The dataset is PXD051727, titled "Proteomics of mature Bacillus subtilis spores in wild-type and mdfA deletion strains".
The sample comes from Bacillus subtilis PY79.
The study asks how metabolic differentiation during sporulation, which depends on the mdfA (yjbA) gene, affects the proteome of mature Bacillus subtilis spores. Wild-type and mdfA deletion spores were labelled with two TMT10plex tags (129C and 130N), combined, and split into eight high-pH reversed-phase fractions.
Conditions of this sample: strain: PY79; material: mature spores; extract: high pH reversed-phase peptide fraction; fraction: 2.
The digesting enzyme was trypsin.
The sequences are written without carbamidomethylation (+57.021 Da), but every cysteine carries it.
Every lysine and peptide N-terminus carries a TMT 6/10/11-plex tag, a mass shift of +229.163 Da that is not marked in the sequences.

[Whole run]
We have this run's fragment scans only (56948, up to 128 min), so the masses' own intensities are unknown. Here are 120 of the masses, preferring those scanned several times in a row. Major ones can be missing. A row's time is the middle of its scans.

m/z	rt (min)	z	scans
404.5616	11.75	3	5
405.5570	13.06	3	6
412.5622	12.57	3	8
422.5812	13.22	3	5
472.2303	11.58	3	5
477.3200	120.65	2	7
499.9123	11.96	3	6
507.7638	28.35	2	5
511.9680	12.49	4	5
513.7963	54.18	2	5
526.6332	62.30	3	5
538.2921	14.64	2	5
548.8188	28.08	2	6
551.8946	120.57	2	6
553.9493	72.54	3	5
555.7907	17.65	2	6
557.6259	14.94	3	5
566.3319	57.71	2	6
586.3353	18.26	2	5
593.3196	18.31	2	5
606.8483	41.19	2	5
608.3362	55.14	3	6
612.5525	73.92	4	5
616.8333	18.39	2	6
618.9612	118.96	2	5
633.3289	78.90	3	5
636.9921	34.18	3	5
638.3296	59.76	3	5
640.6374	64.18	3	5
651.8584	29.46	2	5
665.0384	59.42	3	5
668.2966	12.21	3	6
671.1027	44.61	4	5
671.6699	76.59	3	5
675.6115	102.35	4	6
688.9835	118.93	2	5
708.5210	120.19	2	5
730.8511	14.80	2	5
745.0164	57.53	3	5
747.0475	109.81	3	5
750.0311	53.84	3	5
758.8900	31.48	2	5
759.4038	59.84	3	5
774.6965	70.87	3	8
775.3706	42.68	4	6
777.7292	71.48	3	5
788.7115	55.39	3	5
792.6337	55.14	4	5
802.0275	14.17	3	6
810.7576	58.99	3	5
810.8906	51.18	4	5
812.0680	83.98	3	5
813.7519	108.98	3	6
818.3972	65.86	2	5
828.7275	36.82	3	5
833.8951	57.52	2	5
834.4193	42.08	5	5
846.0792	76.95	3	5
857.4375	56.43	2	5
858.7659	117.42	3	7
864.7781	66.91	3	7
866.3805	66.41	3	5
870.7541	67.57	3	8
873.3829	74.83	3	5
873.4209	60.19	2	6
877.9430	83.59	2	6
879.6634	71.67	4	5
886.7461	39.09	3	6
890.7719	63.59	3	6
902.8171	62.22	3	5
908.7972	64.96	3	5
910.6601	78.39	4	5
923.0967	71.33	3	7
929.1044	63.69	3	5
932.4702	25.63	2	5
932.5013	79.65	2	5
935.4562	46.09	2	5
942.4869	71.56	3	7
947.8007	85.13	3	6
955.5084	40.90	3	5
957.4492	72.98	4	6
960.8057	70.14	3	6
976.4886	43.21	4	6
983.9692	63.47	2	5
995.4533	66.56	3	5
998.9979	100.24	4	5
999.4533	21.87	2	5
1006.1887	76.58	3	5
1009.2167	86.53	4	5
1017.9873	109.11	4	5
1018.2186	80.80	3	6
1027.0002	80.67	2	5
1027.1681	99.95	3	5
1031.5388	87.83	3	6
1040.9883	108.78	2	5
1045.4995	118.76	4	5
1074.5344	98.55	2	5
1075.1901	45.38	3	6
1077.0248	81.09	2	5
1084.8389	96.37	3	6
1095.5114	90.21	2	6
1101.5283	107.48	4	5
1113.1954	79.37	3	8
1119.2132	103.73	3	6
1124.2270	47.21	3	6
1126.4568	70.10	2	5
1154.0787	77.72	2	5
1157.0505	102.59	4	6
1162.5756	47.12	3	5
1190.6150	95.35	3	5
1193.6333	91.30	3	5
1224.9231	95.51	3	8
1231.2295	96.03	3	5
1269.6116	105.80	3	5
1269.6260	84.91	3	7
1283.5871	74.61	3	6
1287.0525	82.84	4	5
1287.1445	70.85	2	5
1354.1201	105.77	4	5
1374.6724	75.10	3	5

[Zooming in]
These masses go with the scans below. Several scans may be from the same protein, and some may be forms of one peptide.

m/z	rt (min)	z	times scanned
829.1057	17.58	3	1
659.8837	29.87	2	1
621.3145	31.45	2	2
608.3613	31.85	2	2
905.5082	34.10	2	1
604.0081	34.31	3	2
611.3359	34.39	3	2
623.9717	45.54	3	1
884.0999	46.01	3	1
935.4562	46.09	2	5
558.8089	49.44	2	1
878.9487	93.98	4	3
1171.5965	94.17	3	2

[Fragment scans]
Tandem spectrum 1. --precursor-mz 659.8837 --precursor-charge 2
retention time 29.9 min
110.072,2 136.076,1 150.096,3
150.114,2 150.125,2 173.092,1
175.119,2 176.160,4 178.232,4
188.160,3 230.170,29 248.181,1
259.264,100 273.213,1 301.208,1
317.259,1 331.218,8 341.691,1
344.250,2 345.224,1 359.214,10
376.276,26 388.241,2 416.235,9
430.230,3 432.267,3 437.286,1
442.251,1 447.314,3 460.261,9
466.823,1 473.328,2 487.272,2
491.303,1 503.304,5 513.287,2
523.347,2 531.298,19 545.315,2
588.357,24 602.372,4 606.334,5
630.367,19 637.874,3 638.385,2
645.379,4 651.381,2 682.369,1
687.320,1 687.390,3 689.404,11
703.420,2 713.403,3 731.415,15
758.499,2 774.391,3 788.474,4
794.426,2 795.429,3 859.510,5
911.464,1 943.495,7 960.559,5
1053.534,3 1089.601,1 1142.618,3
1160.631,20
Matches:
  ETAVTPDK - almost certain
Source protein: Non-homologous end joining protein Ku (ku, O34859)
Matched peaks: 376.276 [y1] | 491.303 [y2] | 588.357 [y3] | 689.404 [y4] | 788.474 [y5] | 859.510 [y6] | 960.559 [y7] | 359.214 [b1] | 460.261 [b2] | 531.298 [b3] | 630.367 [b4] | 731.415 [b5] | 943.495 [b7] | 442.251 [b2-H2O] | 513.287 [b3-H2O] | 713.403 [b5-H2O] | 331.218 [a1] | 432.267 [a2] | 503.304 [a3] | 602.372 [a4] | 703.420 [a5] | 173.092 [int(TA)] | 230.170 [intact tag]
Apparently also in the isolation window: VTDHYEGLR/2 at m/z 659.85, with 175.119 [y1] | 345.224 [y3] | 545.315 [b3] | 682.369 [b4] | 774.391 [y6]

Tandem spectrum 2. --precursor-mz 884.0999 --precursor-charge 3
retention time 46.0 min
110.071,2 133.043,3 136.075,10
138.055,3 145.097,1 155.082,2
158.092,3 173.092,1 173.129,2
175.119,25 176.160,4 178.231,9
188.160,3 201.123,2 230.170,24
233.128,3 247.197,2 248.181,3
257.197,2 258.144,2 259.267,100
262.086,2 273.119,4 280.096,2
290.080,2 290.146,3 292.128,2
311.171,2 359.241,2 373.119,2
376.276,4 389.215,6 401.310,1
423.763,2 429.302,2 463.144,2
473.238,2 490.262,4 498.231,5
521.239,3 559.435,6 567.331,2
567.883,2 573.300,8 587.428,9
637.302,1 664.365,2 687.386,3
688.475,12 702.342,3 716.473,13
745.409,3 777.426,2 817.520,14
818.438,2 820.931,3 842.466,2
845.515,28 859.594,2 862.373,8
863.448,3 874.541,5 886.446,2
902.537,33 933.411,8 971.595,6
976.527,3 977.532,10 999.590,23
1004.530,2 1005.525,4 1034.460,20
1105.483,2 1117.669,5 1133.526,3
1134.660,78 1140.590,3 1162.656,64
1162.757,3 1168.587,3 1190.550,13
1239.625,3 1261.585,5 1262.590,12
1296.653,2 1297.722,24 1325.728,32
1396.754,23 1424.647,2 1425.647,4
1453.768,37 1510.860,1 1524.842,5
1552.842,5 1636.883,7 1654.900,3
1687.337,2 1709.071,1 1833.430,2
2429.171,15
Matches:
  KEEGPYYAGVTACEM(+15.99)TVDR - almost certain
Source protein: Uncharacterized protein YwhD (ywhD, P70996)
Matched peaks: 175.119 [y1] | 290.146 [y2] | 389.215 [y3] | 490.262 [y4] | 637.302 [y5] | 587.428 [b1] | 716.473 [b2] | 845.515 [b3] | 902.537 [b4] | 999.590 [b5] | 1162.656 [b6] | 1325.728 [b7] | 1396.754 [b8] | 1453.768 [b9] | 1552.842 [b10] | 158.092 [y1-NH3] | 273.119 [y2-NH3] | 473.238 [y4-NH3] | 573.300 [y5-CH4SO] | 702.342 [y6-CH4SO] | 862.373 [y7-CH4SO] | 933.411 [y8-CH4SO] | 1034.460 [y9-CH4SO] | 1133.526 [y10-CH4SO] | 1190.550 [y11-CH4SO] | 1261.585 [y12-CH4SO] | 1424.647 [y13-CH4SO] | 818.438 [b11-H2O++] | 559.435 [a1] | 688.475 [a2] | 817.520 [a3] | 874.541 [a4] | 971.595 [a5] | 1134.660 [a6] | 1297.722 [a7] | 1524.842 [a10] | 145.097 [int(TA-CO)] | 155.082 [int(GP)] | 173.092 [int(TA)] | 173.129 [int(VT-CO)] | 201.123 [int(VT)] | 258.144 [int(GVT)] | 262.086 [int(CE-CO)] | 290.080 [int(CE)] | 292.128 [int(YAG)] | 133.043 [C(cam) immonium] | 136.075 [Y immonium] | 230.170 [intact tag]

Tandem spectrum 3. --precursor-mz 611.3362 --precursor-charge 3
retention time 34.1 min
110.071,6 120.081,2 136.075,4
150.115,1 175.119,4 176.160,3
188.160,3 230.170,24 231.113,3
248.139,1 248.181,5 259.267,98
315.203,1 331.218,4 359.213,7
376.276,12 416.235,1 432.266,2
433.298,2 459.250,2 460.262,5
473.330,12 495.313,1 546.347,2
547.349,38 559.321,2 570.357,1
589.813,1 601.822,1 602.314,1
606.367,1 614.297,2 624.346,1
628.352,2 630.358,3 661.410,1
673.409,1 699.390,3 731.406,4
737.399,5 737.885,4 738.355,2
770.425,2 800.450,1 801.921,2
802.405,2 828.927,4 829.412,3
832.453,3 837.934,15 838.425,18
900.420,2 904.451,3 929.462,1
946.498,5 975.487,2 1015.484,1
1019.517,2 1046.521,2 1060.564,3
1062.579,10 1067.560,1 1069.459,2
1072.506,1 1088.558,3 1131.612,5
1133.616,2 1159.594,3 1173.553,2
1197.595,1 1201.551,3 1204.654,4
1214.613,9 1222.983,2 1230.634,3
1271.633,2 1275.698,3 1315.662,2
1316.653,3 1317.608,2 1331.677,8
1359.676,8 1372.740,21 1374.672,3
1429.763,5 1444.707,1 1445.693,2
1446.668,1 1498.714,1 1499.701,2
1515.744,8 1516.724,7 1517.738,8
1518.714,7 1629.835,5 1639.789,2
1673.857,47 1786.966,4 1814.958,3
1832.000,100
Matches: unidentified

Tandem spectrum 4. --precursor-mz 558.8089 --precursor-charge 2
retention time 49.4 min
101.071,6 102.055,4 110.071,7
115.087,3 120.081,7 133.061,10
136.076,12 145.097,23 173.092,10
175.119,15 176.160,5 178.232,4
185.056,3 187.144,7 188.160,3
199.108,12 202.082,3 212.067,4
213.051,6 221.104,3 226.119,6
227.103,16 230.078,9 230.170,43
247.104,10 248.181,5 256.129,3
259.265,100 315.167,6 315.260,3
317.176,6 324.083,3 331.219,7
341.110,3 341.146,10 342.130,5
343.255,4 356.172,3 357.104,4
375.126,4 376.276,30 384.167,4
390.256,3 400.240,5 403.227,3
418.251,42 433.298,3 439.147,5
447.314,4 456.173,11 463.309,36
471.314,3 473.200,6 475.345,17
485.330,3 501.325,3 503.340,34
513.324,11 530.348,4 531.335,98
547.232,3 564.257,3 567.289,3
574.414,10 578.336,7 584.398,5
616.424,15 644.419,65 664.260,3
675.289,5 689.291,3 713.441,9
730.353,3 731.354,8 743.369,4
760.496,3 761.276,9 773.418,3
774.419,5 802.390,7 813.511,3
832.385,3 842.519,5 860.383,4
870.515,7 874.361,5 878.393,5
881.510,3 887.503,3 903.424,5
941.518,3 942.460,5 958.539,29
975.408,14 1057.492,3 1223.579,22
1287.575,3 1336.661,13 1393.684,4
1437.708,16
Matches:
  TSLLPENN - almost certain
Source protein: Uncharacterized protein YwhD (ywhD, P70996)
Matched peaks: 133.061 [y1] | 247.104 [y2] | 473.200 [y4] | 331.219 [b1] | 418.251 [b2] | 531.335 [b3] | 644.419 [b4] | 870.515 [b6] | 230.078 [y2-NH3] | 456.173 [y4-NH3] | 400.240 [b2-H2O] | 513.324 [b3-H2O] | 390.256 [a2] | 503.340 [a3] | 616.424 [a4] | 842.519 [a6] | 341.146 [int(PEN)] | 102.055 [E immonium] | 230.170 [intact tag]

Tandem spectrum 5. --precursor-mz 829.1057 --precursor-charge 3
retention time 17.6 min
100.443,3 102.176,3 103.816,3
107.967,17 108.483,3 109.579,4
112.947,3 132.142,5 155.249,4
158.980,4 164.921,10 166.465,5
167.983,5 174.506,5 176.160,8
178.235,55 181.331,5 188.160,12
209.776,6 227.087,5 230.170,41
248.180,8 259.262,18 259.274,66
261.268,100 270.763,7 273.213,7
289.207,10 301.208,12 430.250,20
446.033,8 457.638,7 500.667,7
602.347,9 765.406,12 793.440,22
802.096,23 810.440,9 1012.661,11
Matches: no confident match

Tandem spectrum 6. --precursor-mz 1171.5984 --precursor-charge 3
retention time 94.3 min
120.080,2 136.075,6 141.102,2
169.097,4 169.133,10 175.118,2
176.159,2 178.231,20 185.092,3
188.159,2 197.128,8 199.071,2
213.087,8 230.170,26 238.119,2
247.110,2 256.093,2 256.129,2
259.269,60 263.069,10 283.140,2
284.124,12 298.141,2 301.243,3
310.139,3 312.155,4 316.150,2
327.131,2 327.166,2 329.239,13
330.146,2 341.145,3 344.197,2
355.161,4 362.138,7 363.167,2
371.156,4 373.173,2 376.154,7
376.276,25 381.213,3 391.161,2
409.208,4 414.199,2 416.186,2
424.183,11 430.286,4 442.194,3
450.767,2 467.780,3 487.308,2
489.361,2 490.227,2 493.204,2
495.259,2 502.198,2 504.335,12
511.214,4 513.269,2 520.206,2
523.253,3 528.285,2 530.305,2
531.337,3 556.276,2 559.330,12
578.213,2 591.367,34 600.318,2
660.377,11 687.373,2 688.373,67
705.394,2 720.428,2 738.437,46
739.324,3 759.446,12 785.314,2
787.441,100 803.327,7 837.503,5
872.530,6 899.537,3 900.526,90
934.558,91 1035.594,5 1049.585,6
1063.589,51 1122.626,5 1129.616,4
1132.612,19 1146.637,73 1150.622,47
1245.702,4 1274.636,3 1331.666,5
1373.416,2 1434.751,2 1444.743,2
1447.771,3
Matches:
  VTEEVIYSPADGTVM(+15.99)DLSDVPDPVFSQK - almost certain
Source protein: Phosphotransferase enzyme IIA component PtsA (ptsA, P50829)
Matched peaks: 376.276 [y1] | 504.335 [y2] | 591.367 [y3] | 738.437 [y4] | 837.503 [y5] | 934.558 [y6] | 467.780 [y6++] | 1049.585 [y7] | 1146.637 [y8] | 1245.702 [y9] | 1447.771 [y11] | 329.239 [b1] | 430.286 [b2] | 559.330 [b3] | 688.373 [b4] | 787.441 [b5] | 900.526 [b6] | 1063.589 [b7] | 1150.622 [b8] | 487.308 [y2-NH3] | 720.428 [y4-H2O] | 1129.616 [y8-NH3] | 1132.612 [b8-H2O] | 301.243 [a1] | 531.337 [a3] | 660.377 [a4] | 759.446 [a5] | 872.530 [a6] | 1035.594 [a7] | 1122.626 [a8] | 141.102 [int(PA-CO)] | 169.097 [int(PA)] | 169.133 [int(VP-CO)] | 185.092 [int(SP)] | 197.128 [int(VP)] | 213.087 [int(PD)] | 238.119 [int(SPA-H2O)] | 247.110 [int(VM(+15.99))] | 256.129 [int(SPA)] | 263.069 [int(M(+15.99)D)] | 284.124 [int(PAD)] | 298.141 [int(DLS-H2O)] | 310.139 [int(PDP)] | 312.155 [int(DVP)] | 316.150 [int(DLS)] | 341.145 [int(PADG)] | 344.197 [int(PVF)] | 362.138 [int(VM(+15.99)D)] | 363.167 [int(FSQ)] | 371.156 [int(SPAD)] | 373.173 [int(DGTV)] | 376.154 [int(M(+15.99)DL)] | 409.208 [int(VPDP)] | 442.194 [int(PADGT)] | 556.276 [int(PDPVF)] | 120.080 [F immonium] | 136.075 [Y immonium] | 230.170 [intact tag]

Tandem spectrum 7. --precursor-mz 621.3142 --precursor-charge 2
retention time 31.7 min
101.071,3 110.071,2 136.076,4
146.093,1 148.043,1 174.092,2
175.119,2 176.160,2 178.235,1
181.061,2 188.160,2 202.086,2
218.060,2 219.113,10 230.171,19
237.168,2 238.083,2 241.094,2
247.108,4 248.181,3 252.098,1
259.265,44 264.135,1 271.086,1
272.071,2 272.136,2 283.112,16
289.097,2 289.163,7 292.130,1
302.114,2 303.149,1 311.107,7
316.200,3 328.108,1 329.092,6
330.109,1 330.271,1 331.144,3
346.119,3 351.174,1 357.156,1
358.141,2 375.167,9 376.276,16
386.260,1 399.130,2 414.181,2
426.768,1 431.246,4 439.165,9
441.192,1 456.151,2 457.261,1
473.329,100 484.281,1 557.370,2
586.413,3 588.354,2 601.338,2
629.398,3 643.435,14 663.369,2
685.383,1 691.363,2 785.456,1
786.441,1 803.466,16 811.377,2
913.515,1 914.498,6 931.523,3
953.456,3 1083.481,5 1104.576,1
Matches:
  SNPYFDNR - highly likely
Source protein: Uncharacterized N-acetyltransferase YlbP (ylbP, O34468)
Matched peaks: 175.119 [y1] | 289.163 [y2] | 811.377 [y6] | 431.246 [b2] | 691.363 [b4] | 953.456 [b6] | 272.136 [y2-NH3] | 663.369 [a4] | 136.076 [Y immonium] | 230.171 [intact tag]

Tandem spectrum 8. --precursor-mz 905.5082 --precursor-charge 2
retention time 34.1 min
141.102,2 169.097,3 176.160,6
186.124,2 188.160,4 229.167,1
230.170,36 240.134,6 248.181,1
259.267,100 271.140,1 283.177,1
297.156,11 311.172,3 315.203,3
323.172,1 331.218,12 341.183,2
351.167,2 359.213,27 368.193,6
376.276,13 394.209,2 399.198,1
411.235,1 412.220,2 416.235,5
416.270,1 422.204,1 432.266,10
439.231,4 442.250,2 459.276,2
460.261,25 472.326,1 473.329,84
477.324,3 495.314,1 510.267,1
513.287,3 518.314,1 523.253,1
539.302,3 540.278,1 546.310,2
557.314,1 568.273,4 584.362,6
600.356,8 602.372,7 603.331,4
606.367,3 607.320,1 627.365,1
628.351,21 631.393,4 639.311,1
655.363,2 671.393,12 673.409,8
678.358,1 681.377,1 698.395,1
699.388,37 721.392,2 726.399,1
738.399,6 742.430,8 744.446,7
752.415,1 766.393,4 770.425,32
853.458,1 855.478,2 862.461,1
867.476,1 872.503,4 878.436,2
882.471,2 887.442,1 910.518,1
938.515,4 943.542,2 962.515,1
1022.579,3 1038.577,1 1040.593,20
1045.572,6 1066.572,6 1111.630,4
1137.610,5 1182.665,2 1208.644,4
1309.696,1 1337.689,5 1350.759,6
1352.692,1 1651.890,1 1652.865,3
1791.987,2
Matches:
  ETPAAAPAQAAEPK - almost certain
Source protein: Non-homologous end joining protein Ku (ku, O34859)
Matched peaks: 376.276 [y1] | 473.329 [y2] | 602.372 [y3] | 673.409 [y4] | 744.446 [y5] | 872.503 [y6] | 943.542 [y7] | 1040.593 [y8] | 1111.630 [y9] | 1182.665 [y10] | 1350.759 [y12] | 359.213 [b1] | 460.261 [b2] | 557.314 [b3] | 628.351 [b4] | 699.388 [b5] | 770.425 [b6] | 867.476 [b7] | 938.515 [b8] | 1066.572 [b9] | 1137.610 [b10] | 1208.644 [b11] | 1337.689 [b12] | 584.362 [y3-H2O] | 855.478 [y6-NH3] | 1022.579 [y8-H2O] | 442.250 [b2-H2O] | 539.302 [b3-H2O] | 681.377 [b5-H2O] | 752.415 [b6-H2O] | 331.218 [a1] | 432.266 [a2] | 600.356 [a4] | 671.393 [a5] | 742.430 [a6] | 910.518 [a8] | 1038.577 [a9] | 1309.696 [a12] | 141.102 [int(PA-CO)] | 169.097 [int(PA)] | 240.134 [int(PAA)] | 271.140 [int(AQA)] | 297.156 [int(PAQ)] | 311.172 [int(PAAA)] | 341.183 [int(TPAA)] | 368.193 [int(APAQ)] | 439.231 [int(PAQAA)] | 568.273 [int(PAQAAE)] | 230.170 [intact tag]

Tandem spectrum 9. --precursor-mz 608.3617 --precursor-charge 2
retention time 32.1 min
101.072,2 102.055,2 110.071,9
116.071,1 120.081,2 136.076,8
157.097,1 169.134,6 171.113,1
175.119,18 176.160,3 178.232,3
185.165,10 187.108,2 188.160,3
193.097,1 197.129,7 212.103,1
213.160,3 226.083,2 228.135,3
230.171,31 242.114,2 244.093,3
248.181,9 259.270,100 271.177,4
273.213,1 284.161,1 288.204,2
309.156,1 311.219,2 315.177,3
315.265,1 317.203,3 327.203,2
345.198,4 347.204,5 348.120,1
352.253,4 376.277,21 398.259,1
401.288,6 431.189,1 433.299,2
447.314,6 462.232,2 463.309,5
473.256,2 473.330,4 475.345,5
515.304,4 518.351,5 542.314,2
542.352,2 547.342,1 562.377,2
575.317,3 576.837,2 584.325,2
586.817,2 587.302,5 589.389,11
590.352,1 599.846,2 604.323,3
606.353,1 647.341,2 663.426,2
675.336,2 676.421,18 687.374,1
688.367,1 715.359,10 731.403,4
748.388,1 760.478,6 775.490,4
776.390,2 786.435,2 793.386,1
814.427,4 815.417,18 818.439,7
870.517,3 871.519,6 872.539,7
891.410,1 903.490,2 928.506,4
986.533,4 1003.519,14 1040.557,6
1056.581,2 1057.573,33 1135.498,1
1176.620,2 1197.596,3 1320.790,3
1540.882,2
Matches:
  DQNQVILR selected as M+1 - highly likely
Source protein: Sporulation protein YdcC (ydcC, P96619)
Matched peaks: 175.119 [y1] | 288.204 [y2] | 401.288 [y3] | 870.517 [y7] | 345.198 [b1] | 473.256 [b2] | 587.302 [b3] | 715.359 [b4] | 814.427 [b5] | 271.177 [y2-NH3] | 317.203 [a1] | 786.435 [a5] | 101.072 [Q immonium] | 230.171 [intact tag] | 871.519 [y7 isotope]

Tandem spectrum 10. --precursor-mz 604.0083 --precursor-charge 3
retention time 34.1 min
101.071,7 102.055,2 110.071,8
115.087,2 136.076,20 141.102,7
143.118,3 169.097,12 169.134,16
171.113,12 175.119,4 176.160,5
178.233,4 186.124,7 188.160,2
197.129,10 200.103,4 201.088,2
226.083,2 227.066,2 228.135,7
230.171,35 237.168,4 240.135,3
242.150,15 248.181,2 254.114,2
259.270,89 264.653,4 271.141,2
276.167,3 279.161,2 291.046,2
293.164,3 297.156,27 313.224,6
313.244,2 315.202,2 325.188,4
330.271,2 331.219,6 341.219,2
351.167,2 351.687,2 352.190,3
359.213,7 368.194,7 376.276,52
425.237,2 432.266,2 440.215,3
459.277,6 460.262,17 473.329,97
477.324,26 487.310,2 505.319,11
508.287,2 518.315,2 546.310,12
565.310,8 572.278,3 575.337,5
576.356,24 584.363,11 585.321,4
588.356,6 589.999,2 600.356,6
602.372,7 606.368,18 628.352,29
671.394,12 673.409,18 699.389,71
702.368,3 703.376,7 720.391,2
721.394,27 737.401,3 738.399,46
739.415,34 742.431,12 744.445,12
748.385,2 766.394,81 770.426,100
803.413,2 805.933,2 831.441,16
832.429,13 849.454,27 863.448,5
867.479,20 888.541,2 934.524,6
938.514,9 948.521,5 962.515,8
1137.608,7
The same neutral mass as scan 8, at another charge and at about the same time. Recurring here: that scan's b7, b8, b10, y1, y2, y3, y4 and y5.
Matches:
  ETPAAAPAQAAEPK - almost certain
Source protein: Non-homologous end joining protein Ku (ku, O34859)
Matched peaks: 376.276 [y1] | 473.329 [y2] | 237.168 [y2++] | 602.372 [y3] | 673.409 [y4] | 744.445 [y5] | 359.213 [b1] | 460.262 [b2] | 628.352 [b4] | 699.389 [b5] | 770.426 [b6] | 867.479 [b7] | 938.514 [b8] | 1137.608 [b10] | 584.363 [y3-H2O] | 331.219 [a1] | 432.266 [a2] | 600.356 [a4] | 671.394 [a5] | 742.431 [a6] | 240.135 [int(PAA)] | 271.141 [int(AQA)] | 297.156 [int(PAQ)] | 368.194 [int(APAQ)] | 101.071 [Q immonium] | 102.055 [E immonium] | 230.171 [intact tag]

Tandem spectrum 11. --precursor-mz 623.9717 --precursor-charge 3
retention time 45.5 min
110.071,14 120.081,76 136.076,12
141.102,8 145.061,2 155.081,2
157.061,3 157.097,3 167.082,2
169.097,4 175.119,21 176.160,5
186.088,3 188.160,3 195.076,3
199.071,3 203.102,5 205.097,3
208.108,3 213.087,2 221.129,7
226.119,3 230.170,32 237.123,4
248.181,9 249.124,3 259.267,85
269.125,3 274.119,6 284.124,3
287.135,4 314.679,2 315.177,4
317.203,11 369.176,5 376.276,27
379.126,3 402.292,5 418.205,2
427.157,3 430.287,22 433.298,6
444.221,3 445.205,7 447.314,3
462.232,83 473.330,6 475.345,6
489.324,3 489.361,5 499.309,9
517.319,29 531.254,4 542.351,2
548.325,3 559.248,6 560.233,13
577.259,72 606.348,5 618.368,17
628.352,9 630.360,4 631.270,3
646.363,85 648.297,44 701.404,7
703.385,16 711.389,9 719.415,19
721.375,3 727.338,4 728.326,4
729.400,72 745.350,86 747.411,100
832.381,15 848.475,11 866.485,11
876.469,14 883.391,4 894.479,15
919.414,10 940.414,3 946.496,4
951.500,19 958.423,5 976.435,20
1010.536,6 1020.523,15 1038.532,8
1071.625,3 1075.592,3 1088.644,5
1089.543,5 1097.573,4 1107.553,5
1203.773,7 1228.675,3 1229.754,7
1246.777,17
Matches:
  SLSETFGSSPAN(+0.98)GTER - almost certain
Source protein: Putative malate transporter YflS (yflS, O34726)
Matched peaks: 175.119 [y1] | 462.232 [y4] | 577.259 [y5] | 648.297 [y6] | 745.350 [y7] | 832.381 [y8] | 919.414 [y9] | 976.435 [y10] | 317.203 [b1] | 430.287 [b2] | 517.319 [b3] | 646.363 [b4] | 747.411 [b5] | 894.479 [b6] | 951.500 [b7] | 1038.532 [b8] | 287.135 [y2-NH3] | 444.221 [y4-H2O] | 445.205 [y4-NH3] | 559.248 [y5-H2O] | 560.233 [y5-NH3] | 631.270 [y6-NH3] | 727.338 [y7-H2O] | 728.326 [y7-NH3] | 958.423 [y10-H2O] | 499.309 [b3-H2O] | 628.352 [b4-H2O] | 729.400 [b5-H2O] | 876.469 [b6-H2O] | 1020.523 [b8-H2O] | 1107.553 [b9-H2O] | 402.292 [a2] | 489.324 [a3] | 618.368 [a4] | 719.415 [a5] | 866.485 [a6] | 1010.536 [a8] | 141.102 [int(PA-CO)] | 145.061 [int(GS)] | 169.097 [int(PA)] | 205.097 [int(FG)] | 221.129 [int(TF-CO)] | 249.124 [int(TF)] | 284.124 [int(PAN(+0.98))] | 120.081 [F immonium] | 230.170 [intact tag]

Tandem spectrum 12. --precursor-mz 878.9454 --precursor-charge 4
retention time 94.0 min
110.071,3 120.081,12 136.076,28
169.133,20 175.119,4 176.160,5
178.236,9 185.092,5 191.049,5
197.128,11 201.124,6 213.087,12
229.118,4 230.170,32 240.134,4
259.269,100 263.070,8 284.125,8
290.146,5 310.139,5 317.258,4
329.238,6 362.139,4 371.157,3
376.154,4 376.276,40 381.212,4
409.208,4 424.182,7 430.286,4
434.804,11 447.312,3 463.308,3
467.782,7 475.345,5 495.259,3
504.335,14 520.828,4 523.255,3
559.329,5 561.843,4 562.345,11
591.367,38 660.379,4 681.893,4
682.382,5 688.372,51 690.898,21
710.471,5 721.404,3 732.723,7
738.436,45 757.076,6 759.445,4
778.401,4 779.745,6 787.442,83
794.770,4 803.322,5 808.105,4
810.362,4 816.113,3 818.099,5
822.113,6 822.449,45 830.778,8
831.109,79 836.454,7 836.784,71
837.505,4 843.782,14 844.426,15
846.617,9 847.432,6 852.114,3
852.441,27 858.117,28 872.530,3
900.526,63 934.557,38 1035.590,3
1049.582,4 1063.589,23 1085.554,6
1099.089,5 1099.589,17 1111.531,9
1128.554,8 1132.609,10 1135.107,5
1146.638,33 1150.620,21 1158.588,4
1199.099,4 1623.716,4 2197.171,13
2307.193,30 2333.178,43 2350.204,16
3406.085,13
Same neutral mass as scan 6, at another charge and at about the same time. Recurring here: that scan's y2, y3, y4, y5, y6, y6++, y7 and y8.
Matches:
  VTEEVIYSPADGTVM(+15.99)DLSDVPDPVFSQK - almost certain
Source protein: Phosphotransferase enzyme IIA component PtsA (ptsA, P50829)
Matched peaks: 376.276 [y1] | 504.335 [y2] | 591.367 [y3] | 738.436 [y4] | 837.505 [y5] | 934.557 [y6] | 467.782 [y6++] | 1049.582 [y7] | 1146.638 [y8] | 329.238 [b1] | 430.286 [b2] | 559.329 [b3] | 688.372 [b4] | 787.442 [b5] | 900.526 [b6] | 1063.589 [b7] | 1150.620 [b8] | 721.404 [y4-NH3] | 1132.609 [b8-H2O] | 660.379 [a4] | 759.445 [a5] | 872.530 [a6] | 1035.590 [a7] | 284.125 [int(PAD)] | 310.139 [int(PDP)] | 362.139 [int(VM(+15.99)D)] | 371.157 [int(SPAD)] | 376.154 [int(M(+15.99)DL)] | 409.208 [int(VPDP)] | 120.081 [F immonium] | 136.076 [Y immonium] | 230.170 [intact tag]

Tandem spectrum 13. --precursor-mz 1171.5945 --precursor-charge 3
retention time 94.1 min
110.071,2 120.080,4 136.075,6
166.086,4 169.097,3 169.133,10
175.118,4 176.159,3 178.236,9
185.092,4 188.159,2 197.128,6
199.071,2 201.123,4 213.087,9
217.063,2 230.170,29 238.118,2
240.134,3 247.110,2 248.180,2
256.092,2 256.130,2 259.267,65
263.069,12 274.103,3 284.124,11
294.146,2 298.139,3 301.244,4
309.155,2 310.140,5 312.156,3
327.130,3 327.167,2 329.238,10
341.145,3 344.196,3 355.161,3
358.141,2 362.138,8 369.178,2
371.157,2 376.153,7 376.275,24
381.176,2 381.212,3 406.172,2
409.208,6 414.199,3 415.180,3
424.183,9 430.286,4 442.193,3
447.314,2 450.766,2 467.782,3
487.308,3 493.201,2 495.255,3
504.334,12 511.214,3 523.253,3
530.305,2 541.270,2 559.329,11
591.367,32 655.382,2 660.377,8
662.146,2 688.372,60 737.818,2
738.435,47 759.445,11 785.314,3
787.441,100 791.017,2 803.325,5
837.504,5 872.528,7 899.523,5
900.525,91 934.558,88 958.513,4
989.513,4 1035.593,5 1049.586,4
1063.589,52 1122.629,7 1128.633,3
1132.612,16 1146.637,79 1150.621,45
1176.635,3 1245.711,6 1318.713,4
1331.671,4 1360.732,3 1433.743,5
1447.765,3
The same neutral mass as scan 12, in a different charge state and at about the same time. The peaks in common include that scan's y2, y3, y4, y5, y6, y6++, y7 and y8.
Matches:
  VTEEVIYSPADGTVM(+15.99)DLSDVPDPVFSQK - almost certain
Source protein: Phosphotransferase enzyme IIA component PtsA (ptsA, P50829)
Matched peaks: 376.275 [y1] | 504.334 [y2] | 591.367 [y3] | 738.435 [y4] | 837.504 [y5] | 934.558 [y6] | 467.782 [y6++] | 1049.586 [y7] | 1146.637 [y8] | 1245.711 [y9] | 1360.732 [y10] | 1447.765 [y11] | 329.238 [b1] | 430.286 [b2] | 559.329 [b3] | 688.372 [b4] | 787.441 [b5] | 900.525 [b6] | 1063.589 [b7] | 1150.621 [b8] | 1318.713 [b10] | 1433.743 [b11] | 487.308 [y2-NH3] | 1128.633 [y8-H2O] | 1132.612 [b8-H2O] | 301.244 [a1] | 660.377 [a4] | 759.445 [a5] | 872.528 [a6] | 1035.593 [a7] | 1122.629 [a8] | 169.097 [int(PA)] | 169.133 [int(VP-CO)] | 185.092 [int(SP)] | 197.128 [int(VP)] | 201.123 [int(TV)] | 213.087 [int(PD)] | 238.118 [int(SPA-H2O)] | 247.110 [int(VM(+15.99))] | 256.092 [int(DGT-H2O)] | 256.130 [int(SPA)] | 263.069 [int(M(+15.99)D)] | 274.103 [int(DGT)] | 284.124 [int(PAD)] | 310.140 [int(PDP)] | 312.156 [int(DVP)] | 341.145 [int(PADG)] | 344.196 [int(PVF)] | 362.138 [int(VM(+15.99)D)] | 371.157 [int(SPAD)] | 376.153 [int(M(+15.99)DL)] | 409.208 [int(VPDP)] | 442.193 [int(PADGT)] | 120.080 [F immonium] | 136.075 [Y immonium] | 230.170 [intact tag]

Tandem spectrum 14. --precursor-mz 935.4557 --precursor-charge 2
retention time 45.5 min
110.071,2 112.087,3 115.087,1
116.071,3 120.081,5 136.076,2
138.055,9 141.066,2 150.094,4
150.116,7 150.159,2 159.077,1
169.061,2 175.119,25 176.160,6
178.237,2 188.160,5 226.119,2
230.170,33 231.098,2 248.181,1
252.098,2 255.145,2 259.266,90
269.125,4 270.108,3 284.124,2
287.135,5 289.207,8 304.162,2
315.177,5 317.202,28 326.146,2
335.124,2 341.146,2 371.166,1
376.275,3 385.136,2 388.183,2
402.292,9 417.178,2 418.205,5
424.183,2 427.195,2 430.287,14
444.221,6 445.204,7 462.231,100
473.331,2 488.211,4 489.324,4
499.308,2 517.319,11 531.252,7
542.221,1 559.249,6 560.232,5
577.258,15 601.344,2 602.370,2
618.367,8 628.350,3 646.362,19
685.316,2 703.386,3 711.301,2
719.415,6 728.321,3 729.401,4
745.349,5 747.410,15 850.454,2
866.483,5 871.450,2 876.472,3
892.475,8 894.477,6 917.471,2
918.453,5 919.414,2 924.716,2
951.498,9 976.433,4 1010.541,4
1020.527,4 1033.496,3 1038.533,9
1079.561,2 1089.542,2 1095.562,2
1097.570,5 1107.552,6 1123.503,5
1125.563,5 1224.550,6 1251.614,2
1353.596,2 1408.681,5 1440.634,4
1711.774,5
The same neutral mass as scan 11, in a different charge state and at about the same time. Recurring here: scan 11's b7, b8, y1, y4, y5, y7, y9 and y10.
Matches:
  SLSETFGSSPAN(+0.98)GTER - almost certain
Source protein: Putative malate transporter YflS (yflS, O34726)
Matched peaks: 175.119 [y1] | 304.162 [y2] | 462.231 [y4] | 577.258 [y5] | 745.349 [y7] | 919.414 [y9] | 976.433 [y10] | 1123.503 [y11] | 1224.550 [y12] | 1353.596 [y13] | 1440.634 [y14] | 317.202 [b1] | 430.287 [b2] | 517.319 [b3] | 646.362 [b4] | 747.410 [b5] | 894.477 [b6] | 951.498 [b7] | 1038.533 [b8] | 1125.563 [b9] | 1408.681 [b12] | 287.135 [y2-NH3] | 388.183 [y3-NH3] | 444.221 [y4-H2O] | 445.204 [y4-NH3] | 559.249 [y5-H2O] | 560.232 [y5-NH3] | 728.321 [y7-NH3] | 499.308 [b3-H2O] | 628.350 [b4-H2O] | 729.401 [b5-H2O] | 876.472 [b6-H2O] | 1020.527 [b8-H2O] | 1107.552 [b9-H2O] | 289.207 [a1] | 402.292 [a2] | 489.324 [a3] | 618.367 [a4] | 719.415 [a5] | 866.483 [a6] | 1010.541 [a8] | 1097.570 [a9] | 141.066 [int(GT-H2O)] | 159.077 [int(GT)] | 231.098 [int(ET)] | 284.124 [int(PAN(+0.98))] | 341.146 [int(PAN(+0.98)G)] | 112.087 [R-NH3 immonium] | 120.081 [F immonium] | 230.170 [intact tag]

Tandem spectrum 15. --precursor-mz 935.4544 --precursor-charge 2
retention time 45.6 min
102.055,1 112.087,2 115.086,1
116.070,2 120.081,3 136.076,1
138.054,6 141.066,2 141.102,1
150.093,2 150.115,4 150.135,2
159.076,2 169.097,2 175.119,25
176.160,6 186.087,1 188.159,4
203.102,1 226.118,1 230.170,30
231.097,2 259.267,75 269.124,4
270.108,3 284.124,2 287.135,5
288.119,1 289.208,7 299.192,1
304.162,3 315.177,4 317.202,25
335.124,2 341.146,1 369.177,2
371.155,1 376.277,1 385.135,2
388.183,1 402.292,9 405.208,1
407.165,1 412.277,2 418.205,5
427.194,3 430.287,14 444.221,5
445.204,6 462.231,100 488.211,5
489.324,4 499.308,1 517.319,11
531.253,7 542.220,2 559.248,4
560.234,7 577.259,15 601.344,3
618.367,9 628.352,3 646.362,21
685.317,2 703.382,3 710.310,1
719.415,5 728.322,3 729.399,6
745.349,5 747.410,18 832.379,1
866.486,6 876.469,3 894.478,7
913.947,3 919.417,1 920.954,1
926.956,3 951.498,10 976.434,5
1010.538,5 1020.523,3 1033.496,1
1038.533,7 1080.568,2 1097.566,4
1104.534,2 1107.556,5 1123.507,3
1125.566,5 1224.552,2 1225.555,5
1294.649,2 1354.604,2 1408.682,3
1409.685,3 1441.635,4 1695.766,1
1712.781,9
The same neutral mass as scan 11, in a different charge state and at about the same time. Shared peaks include that scan's b8, y1, y4, y5, y7, y8, y9 and y10.
Matches:
  SLSETFGSSPAN(+0.98)GTER - almost certain
Source protein: Putative malate transporter YflS (yflS, O34726)
Matched peaks: 175.119 [y1] | 304.162 [y2] | 405.208 [y3] | 462.231 [y4] | 577.259 [y5] | 745.349 [y7] | 832.379 [y8] | 919.417 [y9] | 976.434 [y10] | 1123.507 [y11] | 1224.552 [y12] | 317.202 [b1] | 430.287 [b2] | 517.319 [b3] | 646.362 [b4] | 747.410 [b5] | 894.478 [b6] | 951.498 [b7] | 1038.533 [b8] | 1125.566 [b9] | 1408.682 [b12] | 287.135 [y2-NH3] | 388.183 [y3-NH3] | 444.221 [y4-H2O] | 445.204 [y4-NH3] | 559.248 [y5-H2O] | 560.234 [y5-NH3] | 728.322 [y7-NH3] | 412.277 [b2-H2O] | 499.308 [b3-H2O] | 628.352 [b4-H2O] | 729.399 [b5-H2O] | 876.469 [b6-H2O] | 1020.523 [b8-H2O] | 1107.556 [b9-H2O] | 289.208 [a1] | 402.292 [a2] | 489.324 [a3] | 618.367 [a4] | 719.415 [a5] | 866.486 [a6] | 1010.538 [a8] | 1097.566 [a9] | 141.066 [int(GT-H2O)] | 141.102 [int(PA-CO)] | 159.076 [int(GT)] | 169.097 [int(PA)] | 203.102 [int(ET-CO)] | 231.097 [int(ET)] | 270.108 [int(GTE-H2O)] | 284.124 [int(PAN(+0.98))] | 288.119 [int(GTE)] | 341.146 [int(PAN(+0.98)G)] | 371.155 [int(SPAN(+0.98))] | 102.055 [E immonium] | 112.087 [R-NH3 immonium] | 120.081 [F immonium] | 230.170 [intact tag] | 1409.685 [b12 isotope]

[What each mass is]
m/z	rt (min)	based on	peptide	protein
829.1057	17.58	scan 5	unknown	-
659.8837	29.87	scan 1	ETAVTPDK	ku
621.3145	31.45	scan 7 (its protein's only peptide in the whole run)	SNPYFDNR	ylbP (rests on one peptide)
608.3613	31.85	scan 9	DQNQVILR selected as M+1	ydcC
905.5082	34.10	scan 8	ETPAAAPAQAAEPK	ku
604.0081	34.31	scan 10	ETPAAAPAQAAEPK	ku
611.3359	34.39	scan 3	unknown	-
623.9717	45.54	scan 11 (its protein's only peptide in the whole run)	SLSETFGSSPAN(+0.98)GTER	yflS (rests on one peptide)
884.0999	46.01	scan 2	KEEGPYYAGVTACEM(+15.99)TVDR	ywhD
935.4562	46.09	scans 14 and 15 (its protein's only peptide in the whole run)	SLSETFGSSPAN(+0.98)GTER	yflS (rests on one peptide)
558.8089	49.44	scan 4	TSLLPENN	ywhD
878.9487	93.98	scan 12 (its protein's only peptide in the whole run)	VTEEVIYSPADGTVM(+15.99)DLSDVPDPVFSQK	ptsA (rests on one peptide)
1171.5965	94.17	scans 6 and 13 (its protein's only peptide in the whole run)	VTEEVIYSPADGTVM(+15.99)DLSDVPDPVFSQK	ptsA (rests on one peptide)

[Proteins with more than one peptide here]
- Scans 1, 8 and 10: 2 peptides of Non-homologous end joining protein Ku (ku, O34859). These scans cover residues 246-253 and 280-293 of its 311 residues.
- Scans 2 and 4: 2 peptides of Uncharacterized protein YwhD (ywhD, P70996). These scans cover residues 89-107 and 165-172 of its 172 residues.